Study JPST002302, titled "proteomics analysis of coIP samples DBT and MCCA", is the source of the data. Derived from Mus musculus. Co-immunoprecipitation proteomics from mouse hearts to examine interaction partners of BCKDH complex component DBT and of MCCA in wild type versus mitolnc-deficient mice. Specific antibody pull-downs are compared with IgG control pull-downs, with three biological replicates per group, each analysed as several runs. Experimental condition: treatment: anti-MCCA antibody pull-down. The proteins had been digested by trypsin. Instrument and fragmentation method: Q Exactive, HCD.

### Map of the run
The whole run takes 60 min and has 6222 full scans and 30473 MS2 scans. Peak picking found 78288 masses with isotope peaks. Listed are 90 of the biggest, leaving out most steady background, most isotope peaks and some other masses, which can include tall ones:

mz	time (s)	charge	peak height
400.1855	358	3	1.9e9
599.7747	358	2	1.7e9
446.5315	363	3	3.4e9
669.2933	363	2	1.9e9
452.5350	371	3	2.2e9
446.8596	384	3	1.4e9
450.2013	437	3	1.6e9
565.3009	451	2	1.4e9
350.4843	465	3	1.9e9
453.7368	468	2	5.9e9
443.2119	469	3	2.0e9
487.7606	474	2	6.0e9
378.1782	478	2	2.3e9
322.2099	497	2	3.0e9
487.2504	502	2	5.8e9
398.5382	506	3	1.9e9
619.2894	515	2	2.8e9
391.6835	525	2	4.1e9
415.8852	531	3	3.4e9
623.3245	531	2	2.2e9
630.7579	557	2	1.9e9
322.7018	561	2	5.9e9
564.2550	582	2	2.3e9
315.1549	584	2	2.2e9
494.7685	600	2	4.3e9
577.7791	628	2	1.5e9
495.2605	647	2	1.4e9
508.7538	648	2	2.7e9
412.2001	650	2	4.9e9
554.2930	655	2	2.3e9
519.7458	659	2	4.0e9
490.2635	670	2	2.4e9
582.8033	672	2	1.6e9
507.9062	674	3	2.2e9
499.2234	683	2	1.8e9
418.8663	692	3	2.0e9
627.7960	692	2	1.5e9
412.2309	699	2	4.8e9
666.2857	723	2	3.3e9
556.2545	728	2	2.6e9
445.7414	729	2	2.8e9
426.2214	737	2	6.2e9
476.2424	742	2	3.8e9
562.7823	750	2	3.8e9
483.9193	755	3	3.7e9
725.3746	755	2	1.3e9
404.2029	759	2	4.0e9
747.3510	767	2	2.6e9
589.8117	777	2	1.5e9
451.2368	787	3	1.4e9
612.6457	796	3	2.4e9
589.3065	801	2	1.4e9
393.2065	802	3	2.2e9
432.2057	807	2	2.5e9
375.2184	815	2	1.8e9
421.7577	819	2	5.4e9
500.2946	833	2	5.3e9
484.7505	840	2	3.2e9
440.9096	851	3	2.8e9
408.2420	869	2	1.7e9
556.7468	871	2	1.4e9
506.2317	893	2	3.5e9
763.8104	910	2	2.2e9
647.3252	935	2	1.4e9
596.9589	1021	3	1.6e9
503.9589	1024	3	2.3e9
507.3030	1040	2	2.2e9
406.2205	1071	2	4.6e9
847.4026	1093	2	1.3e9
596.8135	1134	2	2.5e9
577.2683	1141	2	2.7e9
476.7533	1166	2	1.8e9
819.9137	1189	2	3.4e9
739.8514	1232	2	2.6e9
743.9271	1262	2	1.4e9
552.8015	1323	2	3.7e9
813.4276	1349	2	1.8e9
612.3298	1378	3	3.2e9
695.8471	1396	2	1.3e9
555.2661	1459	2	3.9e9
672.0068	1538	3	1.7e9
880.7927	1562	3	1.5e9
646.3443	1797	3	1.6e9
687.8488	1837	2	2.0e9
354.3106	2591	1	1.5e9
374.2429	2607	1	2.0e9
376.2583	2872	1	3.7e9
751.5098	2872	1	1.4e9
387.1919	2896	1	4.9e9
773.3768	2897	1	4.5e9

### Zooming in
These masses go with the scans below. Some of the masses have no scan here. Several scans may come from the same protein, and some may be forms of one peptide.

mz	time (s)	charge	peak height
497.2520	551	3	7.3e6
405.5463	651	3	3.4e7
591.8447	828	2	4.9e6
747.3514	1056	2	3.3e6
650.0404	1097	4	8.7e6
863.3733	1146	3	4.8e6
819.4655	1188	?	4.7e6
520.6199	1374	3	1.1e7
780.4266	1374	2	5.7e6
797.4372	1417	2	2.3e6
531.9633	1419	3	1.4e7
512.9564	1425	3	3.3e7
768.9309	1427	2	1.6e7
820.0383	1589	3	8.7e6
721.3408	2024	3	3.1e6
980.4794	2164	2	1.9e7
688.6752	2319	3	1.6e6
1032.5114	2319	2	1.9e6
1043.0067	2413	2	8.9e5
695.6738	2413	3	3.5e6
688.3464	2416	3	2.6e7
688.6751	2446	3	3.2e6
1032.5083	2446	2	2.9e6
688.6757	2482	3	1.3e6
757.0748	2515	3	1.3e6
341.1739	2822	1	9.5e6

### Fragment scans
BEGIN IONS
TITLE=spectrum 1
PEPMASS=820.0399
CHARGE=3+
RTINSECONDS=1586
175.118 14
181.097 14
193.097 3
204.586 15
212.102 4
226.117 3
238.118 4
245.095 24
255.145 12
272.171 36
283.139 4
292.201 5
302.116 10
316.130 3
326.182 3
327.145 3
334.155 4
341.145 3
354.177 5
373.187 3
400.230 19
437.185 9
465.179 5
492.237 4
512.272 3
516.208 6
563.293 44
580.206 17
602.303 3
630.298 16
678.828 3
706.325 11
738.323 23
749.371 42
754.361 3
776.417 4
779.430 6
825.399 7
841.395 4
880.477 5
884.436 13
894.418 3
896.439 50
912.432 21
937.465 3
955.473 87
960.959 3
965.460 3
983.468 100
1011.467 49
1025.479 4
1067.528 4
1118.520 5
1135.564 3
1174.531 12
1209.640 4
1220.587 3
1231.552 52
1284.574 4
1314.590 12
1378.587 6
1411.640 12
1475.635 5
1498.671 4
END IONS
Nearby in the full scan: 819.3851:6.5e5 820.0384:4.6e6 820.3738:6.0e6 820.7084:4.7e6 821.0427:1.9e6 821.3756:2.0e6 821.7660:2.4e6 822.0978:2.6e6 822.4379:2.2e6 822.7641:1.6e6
Assigned peaks: no ion series assigned
Hits: not identified

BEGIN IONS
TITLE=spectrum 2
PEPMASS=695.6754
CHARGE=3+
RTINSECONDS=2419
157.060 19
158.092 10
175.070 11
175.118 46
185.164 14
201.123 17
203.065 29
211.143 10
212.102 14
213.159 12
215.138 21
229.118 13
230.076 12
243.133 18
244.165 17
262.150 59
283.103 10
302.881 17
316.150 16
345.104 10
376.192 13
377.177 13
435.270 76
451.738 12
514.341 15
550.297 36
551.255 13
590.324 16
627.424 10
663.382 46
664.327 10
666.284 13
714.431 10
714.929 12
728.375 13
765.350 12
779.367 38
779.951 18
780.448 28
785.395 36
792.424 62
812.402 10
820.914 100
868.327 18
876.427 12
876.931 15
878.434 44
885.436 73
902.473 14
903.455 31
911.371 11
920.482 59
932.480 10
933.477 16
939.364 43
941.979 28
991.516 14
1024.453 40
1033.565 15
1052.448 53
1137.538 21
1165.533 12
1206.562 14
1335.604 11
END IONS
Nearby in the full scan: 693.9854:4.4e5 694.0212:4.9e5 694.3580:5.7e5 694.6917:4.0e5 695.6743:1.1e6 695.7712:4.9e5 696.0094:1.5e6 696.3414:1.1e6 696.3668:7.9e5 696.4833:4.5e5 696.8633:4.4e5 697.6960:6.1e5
Assigned peaks: y1 at 175.118, y3 at 435.270, y4 at 550.297, y5 at 663.382, y6 at 792.424, y7 at 920.482, y8 at 1033.565, y12^2 at 728.375, y13^2 at 785.395, y14^2 at 820.914, y15^2 at 885.436, y16^2 at 941.979, b2 at 203.065, b3 at 316.150, b8 at 868.327, b9 at 939.364, b10 at 1052.448, b11 at 1165.533, y1-NH3 at 158.092, y7-H2O at 902.473, y7-NH3 at 903.455, y7-H2O^2 at 451.738, y14-NH3^2 at 812.402, y15-H2O^2 at 876.427, y15-NH3^2 at 876.931, a2 at 175.070, a9 at 911.371, a10 at 1024.453, a11 at 1137.538, internal-DL-CO at 201.123, internal-LE-CO at 215.138, internal-DL at 229.118, internal-LE at 243.133
Hits:
1) SDLEANSEALIQEIDFLR with a sodium ion in place of a proton (+21.982 Da) (unlocalised) - fairly high, 90%

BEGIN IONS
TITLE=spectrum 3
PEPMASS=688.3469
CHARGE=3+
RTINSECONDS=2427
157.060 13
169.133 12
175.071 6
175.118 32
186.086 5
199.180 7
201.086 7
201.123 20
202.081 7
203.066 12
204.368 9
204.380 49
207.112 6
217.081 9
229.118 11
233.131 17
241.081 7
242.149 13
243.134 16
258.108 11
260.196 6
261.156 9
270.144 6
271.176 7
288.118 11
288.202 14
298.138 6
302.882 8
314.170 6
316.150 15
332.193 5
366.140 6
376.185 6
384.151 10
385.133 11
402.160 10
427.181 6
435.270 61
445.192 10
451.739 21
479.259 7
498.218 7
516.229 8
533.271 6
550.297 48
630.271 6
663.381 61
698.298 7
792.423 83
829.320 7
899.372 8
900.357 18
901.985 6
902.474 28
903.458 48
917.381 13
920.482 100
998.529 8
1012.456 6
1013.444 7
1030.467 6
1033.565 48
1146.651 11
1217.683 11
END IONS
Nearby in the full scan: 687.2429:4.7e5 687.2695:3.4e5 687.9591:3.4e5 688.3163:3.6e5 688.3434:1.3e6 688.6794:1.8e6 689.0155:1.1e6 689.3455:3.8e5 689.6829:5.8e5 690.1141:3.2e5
Relative to scan 2, the neutral mass is about 21.99 Da lighter. The peaks in common include scan 2's b3, y1, y3, y4, y5, y6, y7 and y8. Moved by the same mass: that scan's b9 to 917.381, b10 to 1030.467.
Assigned peaks: y1 at 175.118, y2 at 288.202, y3 at 435.270, y4 at 550.297, y5 at 663.381, y5^2 at 332.193, y6 at 792.423, y7 at 920.482, y8 at 1033.565, y9 at 1146.651, y10 at 1217.683, b2 at 203.066, b3 at 316.150, b4 at 445.192, b5 at 516.229, b6 at 630.271, b9 at 917.381, b10 at 1030.467, y2-NH3 at 271.176, y4-NH3 at 533.271, y7-H2O at 902.474, y7-NH3 at 903.458, y7-H2O^2 at 451.739, b3-H2O at 298.138, b4-H2O at 427.181, b5-H2O at 498.218, b8-NH3 at 829.320, b9-H2O at 899.372, b9-NH3 at 900.357, b10-H2O at 1012.456, b10-NH3 at 1013.444, a2 at 175.071, internal-AN at 186.086, internal-EA at 201.086, internal-DL-CO at 201.123, internal-NS at 202.081, internal-SE at 217.081, internal-DL at 229.118, internal-IQ at 242.149, internal-LE at 243.134, internal-QE at 258.108, internal-SEA at 288.118, internal-LEA at 314.170, internal-IDF at 376.185, internal-EANS at 402.160
Hits:
1) SDLEANSEALIQEIDFLR - high, 99%

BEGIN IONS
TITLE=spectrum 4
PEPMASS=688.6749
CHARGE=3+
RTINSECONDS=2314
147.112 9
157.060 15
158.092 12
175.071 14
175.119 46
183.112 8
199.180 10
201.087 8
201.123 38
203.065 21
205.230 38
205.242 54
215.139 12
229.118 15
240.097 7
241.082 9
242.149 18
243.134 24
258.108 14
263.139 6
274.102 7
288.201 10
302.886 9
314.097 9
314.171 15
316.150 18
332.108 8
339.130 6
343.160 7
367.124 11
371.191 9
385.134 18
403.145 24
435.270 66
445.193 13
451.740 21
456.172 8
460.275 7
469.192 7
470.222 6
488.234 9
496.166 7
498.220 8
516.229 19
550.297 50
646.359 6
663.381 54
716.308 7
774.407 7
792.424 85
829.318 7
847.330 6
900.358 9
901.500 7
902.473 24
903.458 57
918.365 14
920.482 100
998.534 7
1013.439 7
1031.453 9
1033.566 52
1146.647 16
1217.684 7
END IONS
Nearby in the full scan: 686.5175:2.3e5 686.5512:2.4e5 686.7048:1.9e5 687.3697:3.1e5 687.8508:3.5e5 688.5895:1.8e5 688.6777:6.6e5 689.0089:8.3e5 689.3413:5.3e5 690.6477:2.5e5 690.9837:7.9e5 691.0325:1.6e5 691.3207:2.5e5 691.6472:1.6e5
Relative to scan 3, the neutral mass is about 0.98 Da heavier. Shared peaks include scan 3's y3, y4, y5, y6, y7, y8, y9 and y10. Shifted by that mass: that scan's b9 to 918.365, b10 to 1031.453.
Assigned peaks: y1 at 175.119, y2 at 288.201, y3 at 435.270, y4 at 550.297, y5 at 663.381, y6 at 792.424, y7 at 920.482, y8 at 1033.566, y9 at 1146.647, y10 at 1217.684, b2 at 203.065, b3 at 316.150, b4 at 445.193, b5 at 516.229, b8 at 847.330, b9 at 918.365, b10 at 1031.453, y1-NH3 at 158.092, y5-NH3 at 646.359, y6-H2O at 774.407, y7-H2O at 902.473, y7-NH3 at 903.458, y7-H2O^2 at 451.740, b5-H2O at 498.220, b8-H2O at 829.318, b9-H2O at 900.358, b10-H2O at 1013.439, a2 at 175.071, a5 at 488.234, internal-EA at 201.087, internal-DL-CO at 201.123, internal-LE-CO at 215.139, internal-DL at 229.118, internal-QE-H2O at 240.097, internal-IQ at 242.149, internal-LE at 243.134, internal-QE at 258.108, internal-AN[Deamidated]S at 274.102, internal-N[Deamidated]SE-H2O at 314.097, internal-LEA at 314.171, internal-N[Deamidated]SE at 332.108, internal-IQE at 371.191, internal-EAN[Deamidated]S at 403.145
Hits:
1) SDLEAN[Deamidated]SEALIQEIDFLR - fairly high, 95%

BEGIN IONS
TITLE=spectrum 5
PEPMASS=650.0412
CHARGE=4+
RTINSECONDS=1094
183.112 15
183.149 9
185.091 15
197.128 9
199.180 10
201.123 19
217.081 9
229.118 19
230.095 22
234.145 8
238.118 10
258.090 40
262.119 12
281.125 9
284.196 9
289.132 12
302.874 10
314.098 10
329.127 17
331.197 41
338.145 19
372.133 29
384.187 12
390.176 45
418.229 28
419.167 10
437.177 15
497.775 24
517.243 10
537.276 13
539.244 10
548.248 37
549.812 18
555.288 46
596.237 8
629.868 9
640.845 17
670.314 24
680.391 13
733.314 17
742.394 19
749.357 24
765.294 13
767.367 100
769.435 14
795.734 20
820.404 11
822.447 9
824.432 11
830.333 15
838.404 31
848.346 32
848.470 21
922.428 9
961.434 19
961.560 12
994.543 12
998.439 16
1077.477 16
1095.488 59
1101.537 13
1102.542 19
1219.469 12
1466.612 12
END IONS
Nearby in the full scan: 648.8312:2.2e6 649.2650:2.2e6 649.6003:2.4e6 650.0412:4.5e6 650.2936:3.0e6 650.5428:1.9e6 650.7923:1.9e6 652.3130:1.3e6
Assigned peaks: y2 at 234.145, y3 at 331.197, y4 at 418.229, y5 at 555.288, y6 at 670.314, y7 at 767.367, y7^2 at 384.187, y8 at 838.404, y9 at 998.439, y10 at 1095.488, y10^2 at 548.248, y13 at 1466.612, b3 at 284.196, y5-H2O at 537.276, y7-H2O at 749.357, y10-H2O at 1077.477, y10-H2O^2 at 539.244, internal-SP at 185.091, internal-LD-CO at 201.123, internal-SE at 217.081, internal-LD at 229.118, internal-PC[Carbamidomethyl]-CO at 230.095, internal-PC[Carbamidomethyl] at 258.090, internal-C[Carbamidomethyl]K at 289.132, internal-PC[Carbamidomethyl]A at 329.127, internal-PC[Carbamidomethyl]N at 372.133, internal-PDHS at 437.177, internal-DC[Carbamidomethyl]KL at 517.243
Hits:
1) GLLDSEDC[Carbamidomethyl]KLPC[Carbamidomethyl]NPC[Carbamidomethyl]APDHSPSK - high, 99%

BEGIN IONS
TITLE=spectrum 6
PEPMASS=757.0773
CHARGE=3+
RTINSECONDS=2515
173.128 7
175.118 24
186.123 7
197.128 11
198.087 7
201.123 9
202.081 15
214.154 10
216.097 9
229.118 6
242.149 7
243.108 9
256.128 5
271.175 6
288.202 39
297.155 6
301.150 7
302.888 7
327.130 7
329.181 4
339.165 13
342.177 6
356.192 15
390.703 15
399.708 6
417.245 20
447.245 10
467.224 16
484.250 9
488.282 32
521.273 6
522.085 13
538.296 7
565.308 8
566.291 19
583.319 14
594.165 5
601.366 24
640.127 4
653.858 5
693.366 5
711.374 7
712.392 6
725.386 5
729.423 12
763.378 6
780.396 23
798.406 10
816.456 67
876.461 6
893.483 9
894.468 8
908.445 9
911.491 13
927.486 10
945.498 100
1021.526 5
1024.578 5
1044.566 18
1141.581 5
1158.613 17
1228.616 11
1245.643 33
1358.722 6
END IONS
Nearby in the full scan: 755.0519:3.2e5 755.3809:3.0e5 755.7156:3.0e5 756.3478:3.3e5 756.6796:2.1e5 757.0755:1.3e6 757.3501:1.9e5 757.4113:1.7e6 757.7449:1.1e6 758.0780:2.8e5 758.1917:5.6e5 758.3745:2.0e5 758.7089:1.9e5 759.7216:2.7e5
Assigned peaks: y1 at 175.118, y2 at 288.202, y3 at 417.245, y4 at 488.282, y5 at 601.366, y6 at 729.423, y7 at 816.456, y8 at 945.498, y9 at 1044.566, y10 at 1158.613, y11 at 1245.643, y12 at 1358.722, y16^2 at 893.483, b2 at 242.149, b3 at 356.192, b4 at 484.250, b5 at 583.319, b6 at 711.374, b7 at 798.406, b8 at 911.491, b9 at 1024.578, y2-NH3 at 271.175, y6-NH3 at 712.392, y8-H2O at 927.486, y10-NH3 at 1141.581, y11-NH3 at 1228.616, b3-NH3 at 339.165, b4-NH3 at 467.224, b5-H2O at 565.308, b5-NH3 at 566.291, b6-H2O at 693.366, b7-H2O at 780.396, b8-NH3 at 894.468, a2 at 214.154, internal-SL-CO at 173.128, internal-QS-H2O at 198.087, internal-SL at 201.123, internal-SN at 202.081, internal-QS at 216.097, internal-VE at 229.118, internal-NQ at 243.108, internal-SNV at 301.150, internal-QSL at 329.181, internal-NQV at 342.177
Hits:
1) QLNQVQSLISNVESQLAEIR - high, 99%

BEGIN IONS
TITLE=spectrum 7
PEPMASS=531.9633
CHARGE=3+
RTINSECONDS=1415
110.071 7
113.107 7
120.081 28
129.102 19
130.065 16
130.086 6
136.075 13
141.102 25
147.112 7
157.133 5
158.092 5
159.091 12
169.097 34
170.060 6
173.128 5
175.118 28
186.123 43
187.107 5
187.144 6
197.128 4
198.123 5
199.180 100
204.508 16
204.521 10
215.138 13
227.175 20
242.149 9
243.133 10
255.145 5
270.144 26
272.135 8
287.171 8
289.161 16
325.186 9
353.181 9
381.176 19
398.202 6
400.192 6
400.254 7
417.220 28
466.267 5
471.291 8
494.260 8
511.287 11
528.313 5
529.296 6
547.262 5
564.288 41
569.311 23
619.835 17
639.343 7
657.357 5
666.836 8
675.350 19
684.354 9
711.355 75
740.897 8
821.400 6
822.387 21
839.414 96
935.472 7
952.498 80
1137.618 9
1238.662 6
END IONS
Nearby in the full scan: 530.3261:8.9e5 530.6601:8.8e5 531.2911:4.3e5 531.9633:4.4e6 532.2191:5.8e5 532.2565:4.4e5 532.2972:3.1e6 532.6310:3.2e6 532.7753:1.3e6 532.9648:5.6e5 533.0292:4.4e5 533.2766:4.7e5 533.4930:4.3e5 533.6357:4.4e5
Assigned peaks: y1 at 175.118, y2 at 289.161, y3 at 417.220, y4 at 564.288, y5 at 711.355, y6 at 839.414, y7 at 952.498, y8 at 1137.618, y8^2 at 569.311, y9 at 1238.662, y9^2 at 619.835, y10^2 at 684.354, y11^2 at 740.897, b2 at 227.175, y1-NH3 at 158.092, y2-NH3 at 272.135, y3-NH3 at 400.192, y4-NH3 at 547.262, y6-NH3 at 822.387, y7-NH3 at 935.472, y10-H2O^2 at 675.350, a2 at 199.180, internal-LE-CO at 215.138, internal-LQ at 242.149, internal-LE at 243.133, internal-TK[Carbamidomethyl] at 287.171, internal-TK[Carbamidomethyl]L at 400.254, internal-TK[Carbamidomethyl]LQ at 528.313, internal-LETK[Carbamidomethyl] at 529.296, F immonium at 120.081
Hits:
1) LLETK[Carbamidomethyl]LQFFQNR - fairly high, 90%

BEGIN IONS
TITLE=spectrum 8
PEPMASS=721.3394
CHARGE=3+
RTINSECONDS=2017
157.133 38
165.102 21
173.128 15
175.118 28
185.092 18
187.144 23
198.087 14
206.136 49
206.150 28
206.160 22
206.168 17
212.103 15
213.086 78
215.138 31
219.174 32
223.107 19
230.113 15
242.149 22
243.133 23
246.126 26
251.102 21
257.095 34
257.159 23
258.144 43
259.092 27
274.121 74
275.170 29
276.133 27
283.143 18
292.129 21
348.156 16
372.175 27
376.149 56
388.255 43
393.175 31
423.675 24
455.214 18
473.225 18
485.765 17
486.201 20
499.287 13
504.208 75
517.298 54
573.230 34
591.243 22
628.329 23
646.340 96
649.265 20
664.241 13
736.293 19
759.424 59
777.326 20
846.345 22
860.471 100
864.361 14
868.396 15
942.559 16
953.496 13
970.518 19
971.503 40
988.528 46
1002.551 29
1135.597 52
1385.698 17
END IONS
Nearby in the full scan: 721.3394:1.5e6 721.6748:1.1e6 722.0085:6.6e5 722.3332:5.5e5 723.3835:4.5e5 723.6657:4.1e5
Assigned peaks: y2 at 275.170, y3 at 388.255, y4 at 517.298, y5 at 646.340, y6 at 759.424, y7 at 860.471, y8 at 988.528, y9 at 1135.597, y11 at 1385.698, b2 at 274.121, b4 at 486.201, b5 at 649.265, b6 at 777.326, b7 at 864.361, y2-H2O at 257.159, y2-NH3 at 258.144, y4-H2O at 499.287, y5-H2O at 628.329, y8-H2O at 970.518, y8-NH3 at 971.503, y8-H2O^2 at 485.765, b7-H2O at 846.345, a2 at 246.126, internal-PD-CO at 185.092, internal-TI-CO at 187.144, internal-QT-H2O at 212.103, internal-PD at 213.086, internal-TI at 215.138, internal-SY-CO at 223.107, internal-QT at 230.113, internal-LQ at 242.149, internal-IE at 243.133, internal-SY at 251.102, internal-EE at 259.092, internal-FQ at 276.133, internal-YQ at 292.129, internal-IEE at 372.175, internal-PDY at 376.149, internal-TIEE at 473.225, internal-PDYQ at 504.208, internal-PDYQS at 591.243
Hits:
1) LC[Carbamidomethyl]PDYQSYFQTIEELQK - high, 99%

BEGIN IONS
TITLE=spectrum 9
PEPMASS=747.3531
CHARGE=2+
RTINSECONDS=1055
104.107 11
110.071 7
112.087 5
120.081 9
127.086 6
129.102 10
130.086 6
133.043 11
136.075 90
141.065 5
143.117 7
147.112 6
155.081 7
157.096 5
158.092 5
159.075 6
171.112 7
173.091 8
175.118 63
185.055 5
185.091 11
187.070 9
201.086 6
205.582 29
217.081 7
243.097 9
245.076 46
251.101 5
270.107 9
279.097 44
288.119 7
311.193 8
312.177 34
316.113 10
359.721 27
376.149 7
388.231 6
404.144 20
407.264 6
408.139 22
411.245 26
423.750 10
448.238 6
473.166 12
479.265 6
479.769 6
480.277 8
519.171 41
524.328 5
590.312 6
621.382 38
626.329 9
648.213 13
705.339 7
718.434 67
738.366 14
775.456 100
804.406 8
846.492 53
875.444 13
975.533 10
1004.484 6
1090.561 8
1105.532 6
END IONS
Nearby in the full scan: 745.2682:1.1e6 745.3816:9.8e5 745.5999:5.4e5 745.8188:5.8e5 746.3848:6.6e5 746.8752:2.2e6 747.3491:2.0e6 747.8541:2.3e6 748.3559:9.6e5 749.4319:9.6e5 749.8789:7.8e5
Assigned peaks: y1 at 175.118, y2 at 312.177, y3 at 411.245, y4 at 524.328, y5 at 621.382, y6 at 718.434, y6^2 at 359.721, y7 at 775.456, y7^2 at 388.231, y8 at 846.492, y8^2 at 423.750, y9 at 975.533, y10 at 1090.561, b3 at 404.144, b4 at 519.171, b5 at 648.213, y1-NH3 at 158.092, y9-H2O^2 at 479.265, a3 at 376.149, internal-GP-CO at 127.086, internal-GP at 155.081, internal-EA-CO at 173.091, internal-EA at 201.086, internal-DE-CO at 217.081, internal-DE at 245.076, internal-YD-CO at 251.101, internal-YD at 279.097, internal-DEA at 316.113, internal-PPIV at 407.264, internal-EYD at 408.139, H immonium at 110.071, R-NH3 immonium at 112.087, Y immonium at 136.075, y9-H2O^2+i at 479.769
Hits:
1) [Gln->pyro-Glu]-QEYDEAGPPIVHR - high, 99%

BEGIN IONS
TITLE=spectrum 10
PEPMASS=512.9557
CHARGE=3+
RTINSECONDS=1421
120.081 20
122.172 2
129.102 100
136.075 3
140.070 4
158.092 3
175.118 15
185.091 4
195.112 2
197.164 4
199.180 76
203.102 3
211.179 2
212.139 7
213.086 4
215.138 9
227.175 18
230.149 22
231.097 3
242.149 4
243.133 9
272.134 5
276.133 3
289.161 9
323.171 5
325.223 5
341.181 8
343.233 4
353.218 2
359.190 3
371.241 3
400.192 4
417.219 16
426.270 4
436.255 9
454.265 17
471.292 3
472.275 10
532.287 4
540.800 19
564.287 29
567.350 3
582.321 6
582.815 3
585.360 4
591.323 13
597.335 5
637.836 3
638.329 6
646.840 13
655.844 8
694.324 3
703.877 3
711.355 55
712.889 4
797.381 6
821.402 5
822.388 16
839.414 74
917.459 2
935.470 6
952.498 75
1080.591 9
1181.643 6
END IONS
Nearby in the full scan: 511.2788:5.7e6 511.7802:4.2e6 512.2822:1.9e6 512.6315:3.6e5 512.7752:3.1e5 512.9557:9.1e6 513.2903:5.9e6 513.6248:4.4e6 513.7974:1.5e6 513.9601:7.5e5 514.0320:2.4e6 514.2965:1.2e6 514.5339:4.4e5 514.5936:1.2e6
Against scan 7, this peptide measures about 57.02 Da lighter. Shared peaks include scan 7's b2, y1, y2, y3, y4, y5, y6 and y7. Shifted by that mass, divided by the ion's charge: scan 7's y8 to 1080.591, y8^2 to 540.800, y9 to 1181.643, y9^2 to 591.323, y10^2 to 655.844.
Assigned peaks: y1 at 175.118, y2 at 289.161, y3 at 417.219, y4 at 564.287, y5 at 711.355, y6 at 839.414, y7 at 952.498, y8 at 1080.591, y8^2 at 540.800, y9 at 1181.643, y9^2 at 591.323, y10^2 at 655.844, b2 at 227.175, b5 at 585.360, y1-NH3 at 158.092, y2-NH3 at 272.134, y3-NH3 at 400.192, y5-NH3 at 694.324, y6-NH3 at 822.388, y7-NH3 at 935.470, y8-NH3^2 at 532.287, y9-H2O^2 at 582.321, y9-NH3^2 at 582.815, y10-H2O^2 at 646.840, y11-NH3^2 at 703.877, b5-H2O at 567.350, a2 at 199.180, internal-ET-CO at 203.102, internal-TK-H2O at 212.139, internal-ET-H2O at 213.086, internal-LE-CO at 215.138, internal-TK at 230.149, internal-ET at 231.097, internal-LQ at 242.149, internal-LE at 243.133, internal-QF at 276.133, internal-TKL-H2O at 325.223, internal-ETK-H2O at 341.181, internal-TKL at 343.233, internal-ETK at 359.190, internal-TKLQ at 471.292, internal-LETK at 472.275, F immonium at 120.081
Hits:
1) LLETKLQFFQNR - high, 99%

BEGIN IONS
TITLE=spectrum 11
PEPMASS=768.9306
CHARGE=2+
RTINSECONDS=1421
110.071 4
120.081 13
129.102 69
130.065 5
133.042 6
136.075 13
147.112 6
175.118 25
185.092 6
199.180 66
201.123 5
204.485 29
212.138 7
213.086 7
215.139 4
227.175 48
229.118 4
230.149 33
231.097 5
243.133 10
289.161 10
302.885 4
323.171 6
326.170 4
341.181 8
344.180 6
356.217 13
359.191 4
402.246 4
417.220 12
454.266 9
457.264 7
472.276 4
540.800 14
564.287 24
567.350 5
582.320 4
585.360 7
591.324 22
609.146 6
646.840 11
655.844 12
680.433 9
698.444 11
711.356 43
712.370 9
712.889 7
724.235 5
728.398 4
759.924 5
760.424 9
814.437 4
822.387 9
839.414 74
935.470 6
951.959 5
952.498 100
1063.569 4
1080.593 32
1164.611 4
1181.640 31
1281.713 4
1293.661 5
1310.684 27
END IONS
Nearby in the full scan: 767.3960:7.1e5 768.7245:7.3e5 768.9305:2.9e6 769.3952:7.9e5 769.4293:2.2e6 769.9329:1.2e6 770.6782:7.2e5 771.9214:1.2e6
The same neutral mass as scan 10, at another charge and at about the same time. Shared peaks include scan 10's y5, y6, y7, y8, y8^2, y9, y9^2 and y10^2.
Assigned peaks: y1 at 175.118, y2 at 289.161, y3 at 417.220, y4 at 564.287, y5 at 711.356, y6 at 839.414, y7 at 952.498, y8 at 1080.593, y8^2 at 540.800, y9 at 1181.640, y9^2 at 591.324, y10 at 1310.684, y10^2 at 655.844, b2 at 227.175, b3 at 356.217, b4 at 457.264, b5 at 585.360, b6 at 698.444, y6-NH3 at 822.387, y7-NH3 at 935.470, y8-NH3 at 1063.569, y9-NH3 at 1164.611, y9-H2O^2 at 582.320, y10-NH3 at 1293.661, y10-H2O^2 at 646.840, b5-H2O at 567.350, b6-H2O at 680.433, a2 at 199.180, precursor-H2O^2 at 759.924, internal-TK-H2O at 212.138, internal-ET-H2O at 213.086, internal-LE-CO at 215.139, internal-TK at 230.149, internal-ET at 231.097, internal-LE at 243.133, internal-LET-H2O at 326.170, internal-ETK-H2O at 341.181, internal-LET at 344.180, internal-ETK at 359.191, internal-LETK at 472.276, F immonium at 120.081, precursor-H2O^2+i at 760.424
Hits:
1) LLETKLQFFQNR - high, 99%

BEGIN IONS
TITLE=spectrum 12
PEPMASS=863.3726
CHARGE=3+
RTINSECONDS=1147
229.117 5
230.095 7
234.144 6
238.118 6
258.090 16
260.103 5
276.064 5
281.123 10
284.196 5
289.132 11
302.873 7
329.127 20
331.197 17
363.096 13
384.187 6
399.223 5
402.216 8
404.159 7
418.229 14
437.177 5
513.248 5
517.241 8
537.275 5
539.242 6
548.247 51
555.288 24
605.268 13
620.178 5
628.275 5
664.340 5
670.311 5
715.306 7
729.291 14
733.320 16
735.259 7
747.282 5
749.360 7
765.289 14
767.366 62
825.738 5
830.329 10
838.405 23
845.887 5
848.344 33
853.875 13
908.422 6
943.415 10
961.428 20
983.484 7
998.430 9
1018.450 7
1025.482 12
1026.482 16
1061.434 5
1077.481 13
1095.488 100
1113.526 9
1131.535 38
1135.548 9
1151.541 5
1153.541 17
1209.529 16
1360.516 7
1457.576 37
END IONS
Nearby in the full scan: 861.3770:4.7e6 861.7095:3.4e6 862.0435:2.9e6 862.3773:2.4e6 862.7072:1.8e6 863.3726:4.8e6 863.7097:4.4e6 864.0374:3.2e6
Against scan 5, the neutral mass is about 9.04 Da lighter. Recurring here: that scan's y5, y6, y7, y7^2, y8, y9, y10 and y10^2. Moved by the same mass: that scan's y13 to 1457.576.
Assigned peaks: y2 at 234.144, y3 at 331.197, y4 at 418.229, y5 at 555.288, y6 at 670.311, y7 at 767.366, y7^2 at 384.187, y8 at 838.405, y9 at 998.430, y10 at 1095.488, y10^2 at 548.247, y11 at 1209.529, y11^2 at 605.268, y12 at 1360.516, y13 at 1457.576, y13^2 at 729.291, b3 at 284.196, b4 at 399.223, b9 at 1018.450, b10 at 1131.535, y5-H2O at 537.275, y7-H2O at 749.360, y10-H2O at 1077.481, y10-H2O^2 at 539.242, b10-H2O at 1113.526, internal-LD at 229.117, internal-PC[Carbamidomethyl]-CO at 230.095, internal-PC[Carbamidomethyl] at 258.090, internal-DC[Carbamidomethyl] at 276.064, internal-C[Carbamidomethyl]K at 289.132, internal-PC[Carbamidomethyl]A at 329.127, internal-PC[Trioxidation]N at 363.096, internal-C[Carbamidomethyl]KL at 402.216, internal-DC[Carbamidomethyl]K at 404.159, internal-PDHS at 437.177, internal-DC[Carbamidomethyl]KL at 517.241, internal-PC[Trioxidation]NPC[Carbamidomethyl] at 620.178
Hits:
1) GLLDSEDC[Carbamidomethyl]KLPC[Trioxidation]NPC[Carbamidomethyl]APDHSPSK - fairly high, 90%

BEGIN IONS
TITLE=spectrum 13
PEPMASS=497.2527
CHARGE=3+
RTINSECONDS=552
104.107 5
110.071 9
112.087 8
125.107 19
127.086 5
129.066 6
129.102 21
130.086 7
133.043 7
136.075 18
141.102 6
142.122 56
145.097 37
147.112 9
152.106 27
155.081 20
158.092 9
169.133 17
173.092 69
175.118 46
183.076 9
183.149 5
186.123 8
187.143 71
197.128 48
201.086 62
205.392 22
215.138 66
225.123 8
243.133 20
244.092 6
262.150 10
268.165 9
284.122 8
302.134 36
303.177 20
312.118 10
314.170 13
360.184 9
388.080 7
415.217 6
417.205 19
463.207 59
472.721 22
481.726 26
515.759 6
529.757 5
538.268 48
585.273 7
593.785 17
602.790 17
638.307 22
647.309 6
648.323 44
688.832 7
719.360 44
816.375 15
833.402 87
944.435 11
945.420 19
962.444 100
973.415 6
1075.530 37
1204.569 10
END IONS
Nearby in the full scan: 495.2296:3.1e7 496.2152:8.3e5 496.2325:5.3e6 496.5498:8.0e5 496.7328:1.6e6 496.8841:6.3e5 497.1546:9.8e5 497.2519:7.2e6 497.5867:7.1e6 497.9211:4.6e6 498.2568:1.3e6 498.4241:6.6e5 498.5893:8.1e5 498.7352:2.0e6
Assigned peaks: y1 at 175.118, y2 at 303.177, y3 at 463.207, y4 at 648.323, y5 at 719.360, y5^2 at 360.184, y6 at 833.402, y6^2 at 417.205, y7 at 962.444, y7^2 at 481.726, y8 at 1075.530, y8^2 at 538.268, y9 at 1204.569, y9^2 at 602.790, y10^2 at 638.307, y11^2 at 688.832, b2 at 215.138, b4 at 415.217, y1-NH3 at 158.092, y6-NH3 at 816.375, y7-H2O at 944.435, y7-NH3 at 945.420, y7-H2O^2 at 472.721, y8-NH3^2 at 529.757, y9-H2O^2 at 593.785, b2-H2O at 197.128, b3-H2O at 268.165, a2 at 187.143, internal-TA-CO at 145.097, internal-TA-H2O at 155.081, internal-TA at 173.092, internal-AE-H2O at 183.076, internal-AE at 201.086, internal-EI-H2O at 225.123, internal-EI at 243.133, internal-EN at 244.092, internal-TAE-H2O at 284.122, internal-TAE at 302.134, internal-AEI at 314.170, R-NH3 immonium at 112.087, C(cam) immonium at 133.043
Hits:
1) LTAEIENAK[Carbamidomethyl]C[Carbamidomethyl]QR - fairly high, 90%

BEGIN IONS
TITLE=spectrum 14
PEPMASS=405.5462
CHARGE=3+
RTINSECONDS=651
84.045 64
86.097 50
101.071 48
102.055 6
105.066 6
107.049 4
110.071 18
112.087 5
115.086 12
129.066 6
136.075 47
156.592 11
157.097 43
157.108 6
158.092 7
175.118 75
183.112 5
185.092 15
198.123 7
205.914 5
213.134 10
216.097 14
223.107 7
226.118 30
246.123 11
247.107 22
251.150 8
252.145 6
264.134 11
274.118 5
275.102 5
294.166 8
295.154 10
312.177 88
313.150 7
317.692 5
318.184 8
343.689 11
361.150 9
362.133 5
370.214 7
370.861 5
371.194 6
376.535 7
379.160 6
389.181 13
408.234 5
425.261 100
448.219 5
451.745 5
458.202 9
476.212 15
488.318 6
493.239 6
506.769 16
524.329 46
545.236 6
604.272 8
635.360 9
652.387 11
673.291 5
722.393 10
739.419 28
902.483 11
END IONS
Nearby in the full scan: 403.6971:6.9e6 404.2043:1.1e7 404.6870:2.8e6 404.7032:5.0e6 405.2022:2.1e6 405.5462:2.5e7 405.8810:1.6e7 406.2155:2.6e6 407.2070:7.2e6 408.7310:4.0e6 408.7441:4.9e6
Assigned peaks: y1 at 175.118, y2 at 312.177, y2^2 at 156.592, y3 at 425.261, y3^2 at 213.134, y4 at 524.329, y5 at 652.387, y6 at 739.419, y6^2 at 370.214, y7 at 902.483, y7^2 at 451.745, y9^3 at 376.535, b2 at 185.092, b3 at 313.150, b4 at 476.212, y1-H2O at 157.108, y1-NH3 at 158.092, y2-H2O at 294.166, y2-NH3 at 295.154, y3-NH3 at 408.234, y5-NH3 at 635.360, y5-NH3^2 at 318.184, y6-NH3 at 722.393, y8-H2O^2 at 506.769, b4-H2O at 458.202, b5-H2O at 545.236, b6-H2O at 673.291, a2 at 157.097, a4 at 448.219, internal-PQ-CO at 198.123, internal-SQ at 216.097, internal-PQ at 226.118, internal-IH at 251.150, internal-QYS-H2O at 361.150, internal-QYS at 379.160, internal-PQY at 389.181, internal-PQYSQ at 604.272, Q-NH3 immonium at 84.045, L/I immonium at 86.097, Q immonium at 101.071, H immonium at 110.071, R-NH3 immonium at 112.087, Y immonium at 136.075
Hits:
1) SPQYSQVIHR - high, 99%

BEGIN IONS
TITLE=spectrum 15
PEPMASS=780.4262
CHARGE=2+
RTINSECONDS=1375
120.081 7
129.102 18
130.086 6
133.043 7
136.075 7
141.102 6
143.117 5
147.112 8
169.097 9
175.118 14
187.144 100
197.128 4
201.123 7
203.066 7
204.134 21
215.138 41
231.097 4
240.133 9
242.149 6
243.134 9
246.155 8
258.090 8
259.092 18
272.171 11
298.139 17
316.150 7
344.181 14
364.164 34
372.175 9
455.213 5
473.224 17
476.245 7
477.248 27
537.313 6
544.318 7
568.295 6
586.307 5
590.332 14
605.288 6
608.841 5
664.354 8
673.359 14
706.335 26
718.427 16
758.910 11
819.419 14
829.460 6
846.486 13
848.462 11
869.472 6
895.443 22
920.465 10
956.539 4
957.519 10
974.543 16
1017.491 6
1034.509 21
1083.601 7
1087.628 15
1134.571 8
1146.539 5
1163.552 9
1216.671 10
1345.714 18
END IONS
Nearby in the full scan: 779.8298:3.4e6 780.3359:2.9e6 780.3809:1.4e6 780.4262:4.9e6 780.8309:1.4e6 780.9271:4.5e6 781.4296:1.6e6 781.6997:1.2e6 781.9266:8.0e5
Assigned peaks: y1 at 147.112, y2 at 204.134, y3 at 364.164, y4 at 477.248, y5 at 590.332, y6 at 718.427, y7 at 846.486, y8 at 974.543, y9 at 1087.628, y9^2 at 544.318, y10 at 1216.671, y10^2 at 608.841, y11 at 1345.714, y11^2 at 673.359, b2 at 215.138, b3 at 344.181, b4 at 473.224, b5 at 586.307, b9 at 1083.601, y1-H2O at 129.102, y1-NH3 at 130.086, y7-NH3 at 829.460, y8-NH3 at 957.519, y11-H2O^2 at 664.354, b2-H2O at 197.128, b4-H2O at 455.213, b5-H2O at 568.295, a2 at 187.144, internal-EE-CO at 231.097, internal-LQ at 242.149, internal-IE at 243.134, internal-EE at 259.092, internal-IEE at 372.175, C(cam) immonium at 133.043
Hits:
1) TIEELQQKILC[Carbamidomethyl]GK - high, 99%

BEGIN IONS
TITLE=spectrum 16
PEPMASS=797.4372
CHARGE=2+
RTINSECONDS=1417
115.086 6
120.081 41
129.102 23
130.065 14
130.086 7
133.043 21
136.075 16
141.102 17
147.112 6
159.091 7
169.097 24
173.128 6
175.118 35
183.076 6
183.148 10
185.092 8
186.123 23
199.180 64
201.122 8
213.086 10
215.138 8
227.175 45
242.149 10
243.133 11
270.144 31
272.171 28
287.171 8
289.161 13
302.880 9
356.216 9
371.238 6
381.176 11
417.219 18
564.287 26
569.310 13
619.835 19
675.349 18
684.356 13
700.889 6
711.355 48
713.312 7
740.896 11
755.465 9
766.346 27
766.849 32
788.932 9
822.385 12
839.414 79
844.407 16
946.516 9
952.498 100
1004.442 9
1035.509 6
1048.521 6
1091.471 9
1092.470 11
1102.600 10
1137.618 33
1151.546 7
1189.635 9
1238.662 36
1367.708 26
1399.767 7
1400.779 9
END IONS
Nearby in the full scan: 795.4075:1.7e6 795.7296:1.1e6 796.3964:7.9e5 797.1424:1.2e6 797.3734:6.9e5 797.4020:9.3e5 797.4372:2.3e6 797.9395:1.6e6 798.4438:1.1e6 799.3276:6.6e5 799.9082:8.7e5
Same neutral mass as scan 7, in a different charge state and at about the same time. The peaks in common include scan 7's y6, y7, y8, y8^2, y9, y9^2, y10^2 and y11^2.
Assigned peaks: y1 at 175.118, y2 at 289.161, y3 at 417.219, y4 at 564.287, y5 at 711.355, y6 at 839.414, y7 at 952.498, y8 at 1137.618, y8^2 at 569.310, y9 at 1238.662, y9^2 at 619.835, y10 at 1367.708, y10^2 at 684.356, y11^2 at 740.896, b2 at 227.175, b3 at 356.216, b6 at 755.465, y6-NH3 at 822.385, y10-H2O^2 at 675.349, a2 at 199.180, precursor-NH3^2 at 788.932, internal-LE-CO at 215.138, internal-LQ at 242.149, internal-LE at 243.133, internal-TK[Carbamidomethyl] at 287.171, F immonium at 120.081
Hits:
1) LLETK[Carbamidomethyl]LQFFQNR - fairly high, 90%

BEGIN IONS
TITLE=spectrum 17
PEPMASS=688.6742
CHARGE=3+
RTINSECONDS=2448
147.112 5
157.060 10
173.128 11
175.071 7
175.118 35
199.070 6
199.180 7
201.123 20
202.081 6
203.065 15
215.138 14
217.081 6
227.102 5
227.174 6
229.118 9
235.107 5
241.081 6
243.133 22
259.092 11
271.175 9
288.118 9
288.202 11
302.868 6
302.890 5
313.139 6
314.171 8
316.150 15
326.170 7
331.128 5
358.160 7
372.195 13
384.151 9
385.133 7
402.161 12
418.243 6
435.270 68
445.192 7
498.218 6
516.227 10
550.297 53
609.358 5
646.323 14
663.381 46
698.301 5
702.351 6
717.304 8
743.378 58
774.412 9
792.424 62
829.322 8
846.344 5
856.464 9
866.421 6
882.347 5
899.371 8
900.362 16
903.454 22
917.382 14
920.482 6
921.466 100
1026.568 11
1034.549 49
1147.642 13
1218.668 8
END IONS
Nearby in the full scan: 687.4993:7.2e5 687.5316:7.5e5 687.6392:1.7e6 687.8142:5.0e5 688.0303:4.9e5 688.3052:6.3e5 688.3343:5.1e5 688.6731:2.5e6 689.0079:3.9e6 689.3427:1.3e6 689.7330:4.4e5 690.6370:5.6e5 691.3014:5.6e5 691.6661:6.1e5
The same precursor as scan 4, but 2 min later. A modification may sit on another residue here, which would move the fragments between the two sites. The peaks in common include scan 4's b4, b5, y1, y2, y3, y4, y5 and y6.
Assigned peaks: y1 at 175.118, y2 at 288.202, y3 at 435.270, y4 at 550.297, y5 at 663.381, y6 at 792.424, y7 at 921.466, y8 at 1034.549, y9 at 1147.642, y10 at 1218.668, b2 at 203.065, b3 at 316.150, b4 at 445.192, b5 at 516.227, b7 at 717.304, b8 at 846.344, b9 at 917.382, y2-NH3 at 271.175, y3-NH3 at 418.243, y6-H2O at 774.412, y7-H2O at 903.454, y15-NH3^2 at 866.421, b5-H2O at 498.218, b8-NH3 at 829.322, b9-H2O at 899.371, b9-NH3 at 900.362, a2 at 175.071, internal-SE-H2O at 199.070, internal-LI-CO at 199.180, internal-DL-CO at 201.123, internal-NS at 202.081, internal-LE-CO at 215.138, internal-SE at 217.081, internal-LI at 227.174, internal-DL at 229.118, internal-Q[Deamidated]E-H2O at 241.081, internal-LE at 243.133, internal-Q[Deamidated]E at 259.092, internal-SEA at 288.118, internal-LEA at 314.171, internal-DLE at 358.160, internal-EANS at 402.161
Hits:
1) SDLEANSEALIQ[Deamidated]EIDFLR - high, 99%

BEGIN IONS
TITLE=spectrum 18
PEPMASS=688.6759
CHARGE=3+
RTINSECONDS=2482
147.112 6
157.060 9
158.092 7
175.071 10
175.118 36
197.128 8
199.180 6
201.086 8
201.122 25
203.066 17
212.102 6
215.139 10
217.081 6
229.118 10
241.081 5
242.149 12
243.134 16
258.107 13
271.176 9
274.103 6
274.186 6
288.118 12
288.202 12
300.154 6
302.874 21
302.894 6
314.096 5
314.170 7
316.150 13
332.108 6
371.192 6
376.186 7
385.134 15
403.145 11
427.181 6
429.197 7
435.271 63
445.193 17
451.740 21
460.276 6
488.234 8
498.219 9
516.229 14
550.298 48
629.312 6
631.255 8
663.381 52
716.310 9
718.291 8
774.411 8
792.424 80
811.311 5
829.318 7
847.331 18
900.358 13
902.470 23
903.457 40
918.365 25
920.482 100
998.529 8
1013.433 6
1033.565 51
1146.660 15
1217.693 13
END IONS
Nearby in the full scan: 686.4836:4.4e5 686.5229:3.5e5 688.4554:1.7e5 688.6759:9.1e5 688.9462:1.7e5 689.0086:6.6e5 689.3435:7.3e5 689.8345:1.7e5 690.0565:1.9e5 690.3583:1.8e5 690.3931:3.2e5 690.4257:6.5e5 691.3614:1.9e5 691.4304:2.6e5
Same precursor as scan 4, but 3 min later. Recurring here: scan 4's y3, y4, y5, y6, y7, y8, y9 and y10.
Assigned peaks: y1 at 175.118, y2 at 288.202, y3 at 435.271, y4 at 550.298, y5 at 663.381, y6 at 792.424, y7 at 920.482, y8 at 1033.565, y9 at 1146.660, y10 at 1217.693, b2 at 203.066, b3 at 316.150, b4 at 445.193, b5 at 516.229, b6 at 631.255, b7 at 718.291, b8 at 847.331, b9 at 918.365, y1-NH3 at 158.092, y2-NH3 at 271.176, y6-H2O at 774.411, y7-H2O at 902.470, y7-NH3 at 903.457, y7-H2O^2 at 451.740, b4-H2O at 427.181, b5-H2O at 498.219, b8-H2O at 829.318, b9-H2O at 900.358, b10-H2O at 1013.433, a2 at 175.071, a5 at 488.234, internal-EA at 201.086, internal-DL-CO at 201.122, internal-LE-CO at 215.139, internal-SE at 217.081, internal-DL at 229.118, internal-IQ at 242.149, internal-LE at 243.134, internal-QE at 258.107, internal-AN[Deamidated]S at 274.103, internal-SEA at 288.118, internal-N[Deamidated]SE-H2O at 314.096, internal-LEA at 314.170, internal-N[Deamidated]SE at 332.108, internal-IQE at 371.192, internal-IDF at 376.186, internal-EAN[Deamidated]S at 403.145, internal-DLEA at 429.197
Hits:
1) SDLEAN[Deamidated]SEALIQEIDFLR - high, 99%

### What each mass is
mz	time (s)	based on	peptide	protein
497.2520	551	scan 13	LTAEIENAK[Carbamidomethyl]C[Carbamidomethyl]QR	-
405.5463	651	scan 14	SPQYSQVIHR	Selenbp2 (or a close relative)
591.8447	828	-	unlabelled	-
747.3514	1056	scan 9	[Gln->pyro-Glu]-QEYDEAGPPIVHR	Actbl2
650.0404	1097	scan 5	GLLDSEDC[Carbamidomethyl]KLPC[Carbamidomethyl]NPC[Carbamidomethyl]APDHSPSK	-
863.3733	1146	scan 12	GLLDSEDC[Carbamidomethyl]KLPC[Trioxidation]NPC[Carbamidomethyl]APDHSPSK	-
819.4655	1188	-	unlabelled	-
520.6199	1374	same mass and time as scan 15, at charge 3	TIEELQQKILC[Carbamidomethyl]GK	-
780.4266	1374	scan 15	TIEELQQKILC[Carbamidomethyl]GK	-
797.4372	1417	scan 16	LLETK[Carbamidomethyl]LQFFQNR	-
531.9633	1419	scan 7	LLETK[Carbamidomethyl]LQFFQNR	-
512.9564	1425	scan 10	LLETKLQFFQNR	-
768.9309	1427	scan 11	LLETKLQFFQNR	-
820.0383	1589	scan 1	unlabelled	-
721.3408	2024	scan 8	LC[Carbamidomethyl]PDYQSYFQTIEELQK	-
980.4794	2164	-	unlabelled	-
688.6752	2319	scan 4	SDLEAN[Deamidated]SEALIQEIDFLR	-
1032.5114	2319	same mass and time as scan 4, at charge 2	SDLEAN[Deamidated]SEALIQEIDFLR	-
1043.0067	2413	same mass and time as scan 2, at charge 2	SDLEANSEALIQEIDFLR with a sodium ion in place of a proton (+21.982 Da) (unlocalised)	-
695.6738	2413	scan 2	SDLEANSEALIQEIDFLR and a sodium ion in place of a proton (+21.982 Da), position not fixed by the fragments	-
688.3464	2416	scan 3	SDLEANSEALIQEIDFLR	-
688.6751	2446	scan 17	SDLEANSEALIQ[Deamidated]EIDFLR	-
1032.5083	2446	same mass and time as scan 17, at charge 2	SDLEANSEALIQ[Deamidated]EIDFLR	-
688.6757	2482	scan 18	SDLEAN[Deamidated]SEALIQEIDFLR	-
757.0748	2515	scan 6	QLNQVQSLISNVESQLAEIR	-
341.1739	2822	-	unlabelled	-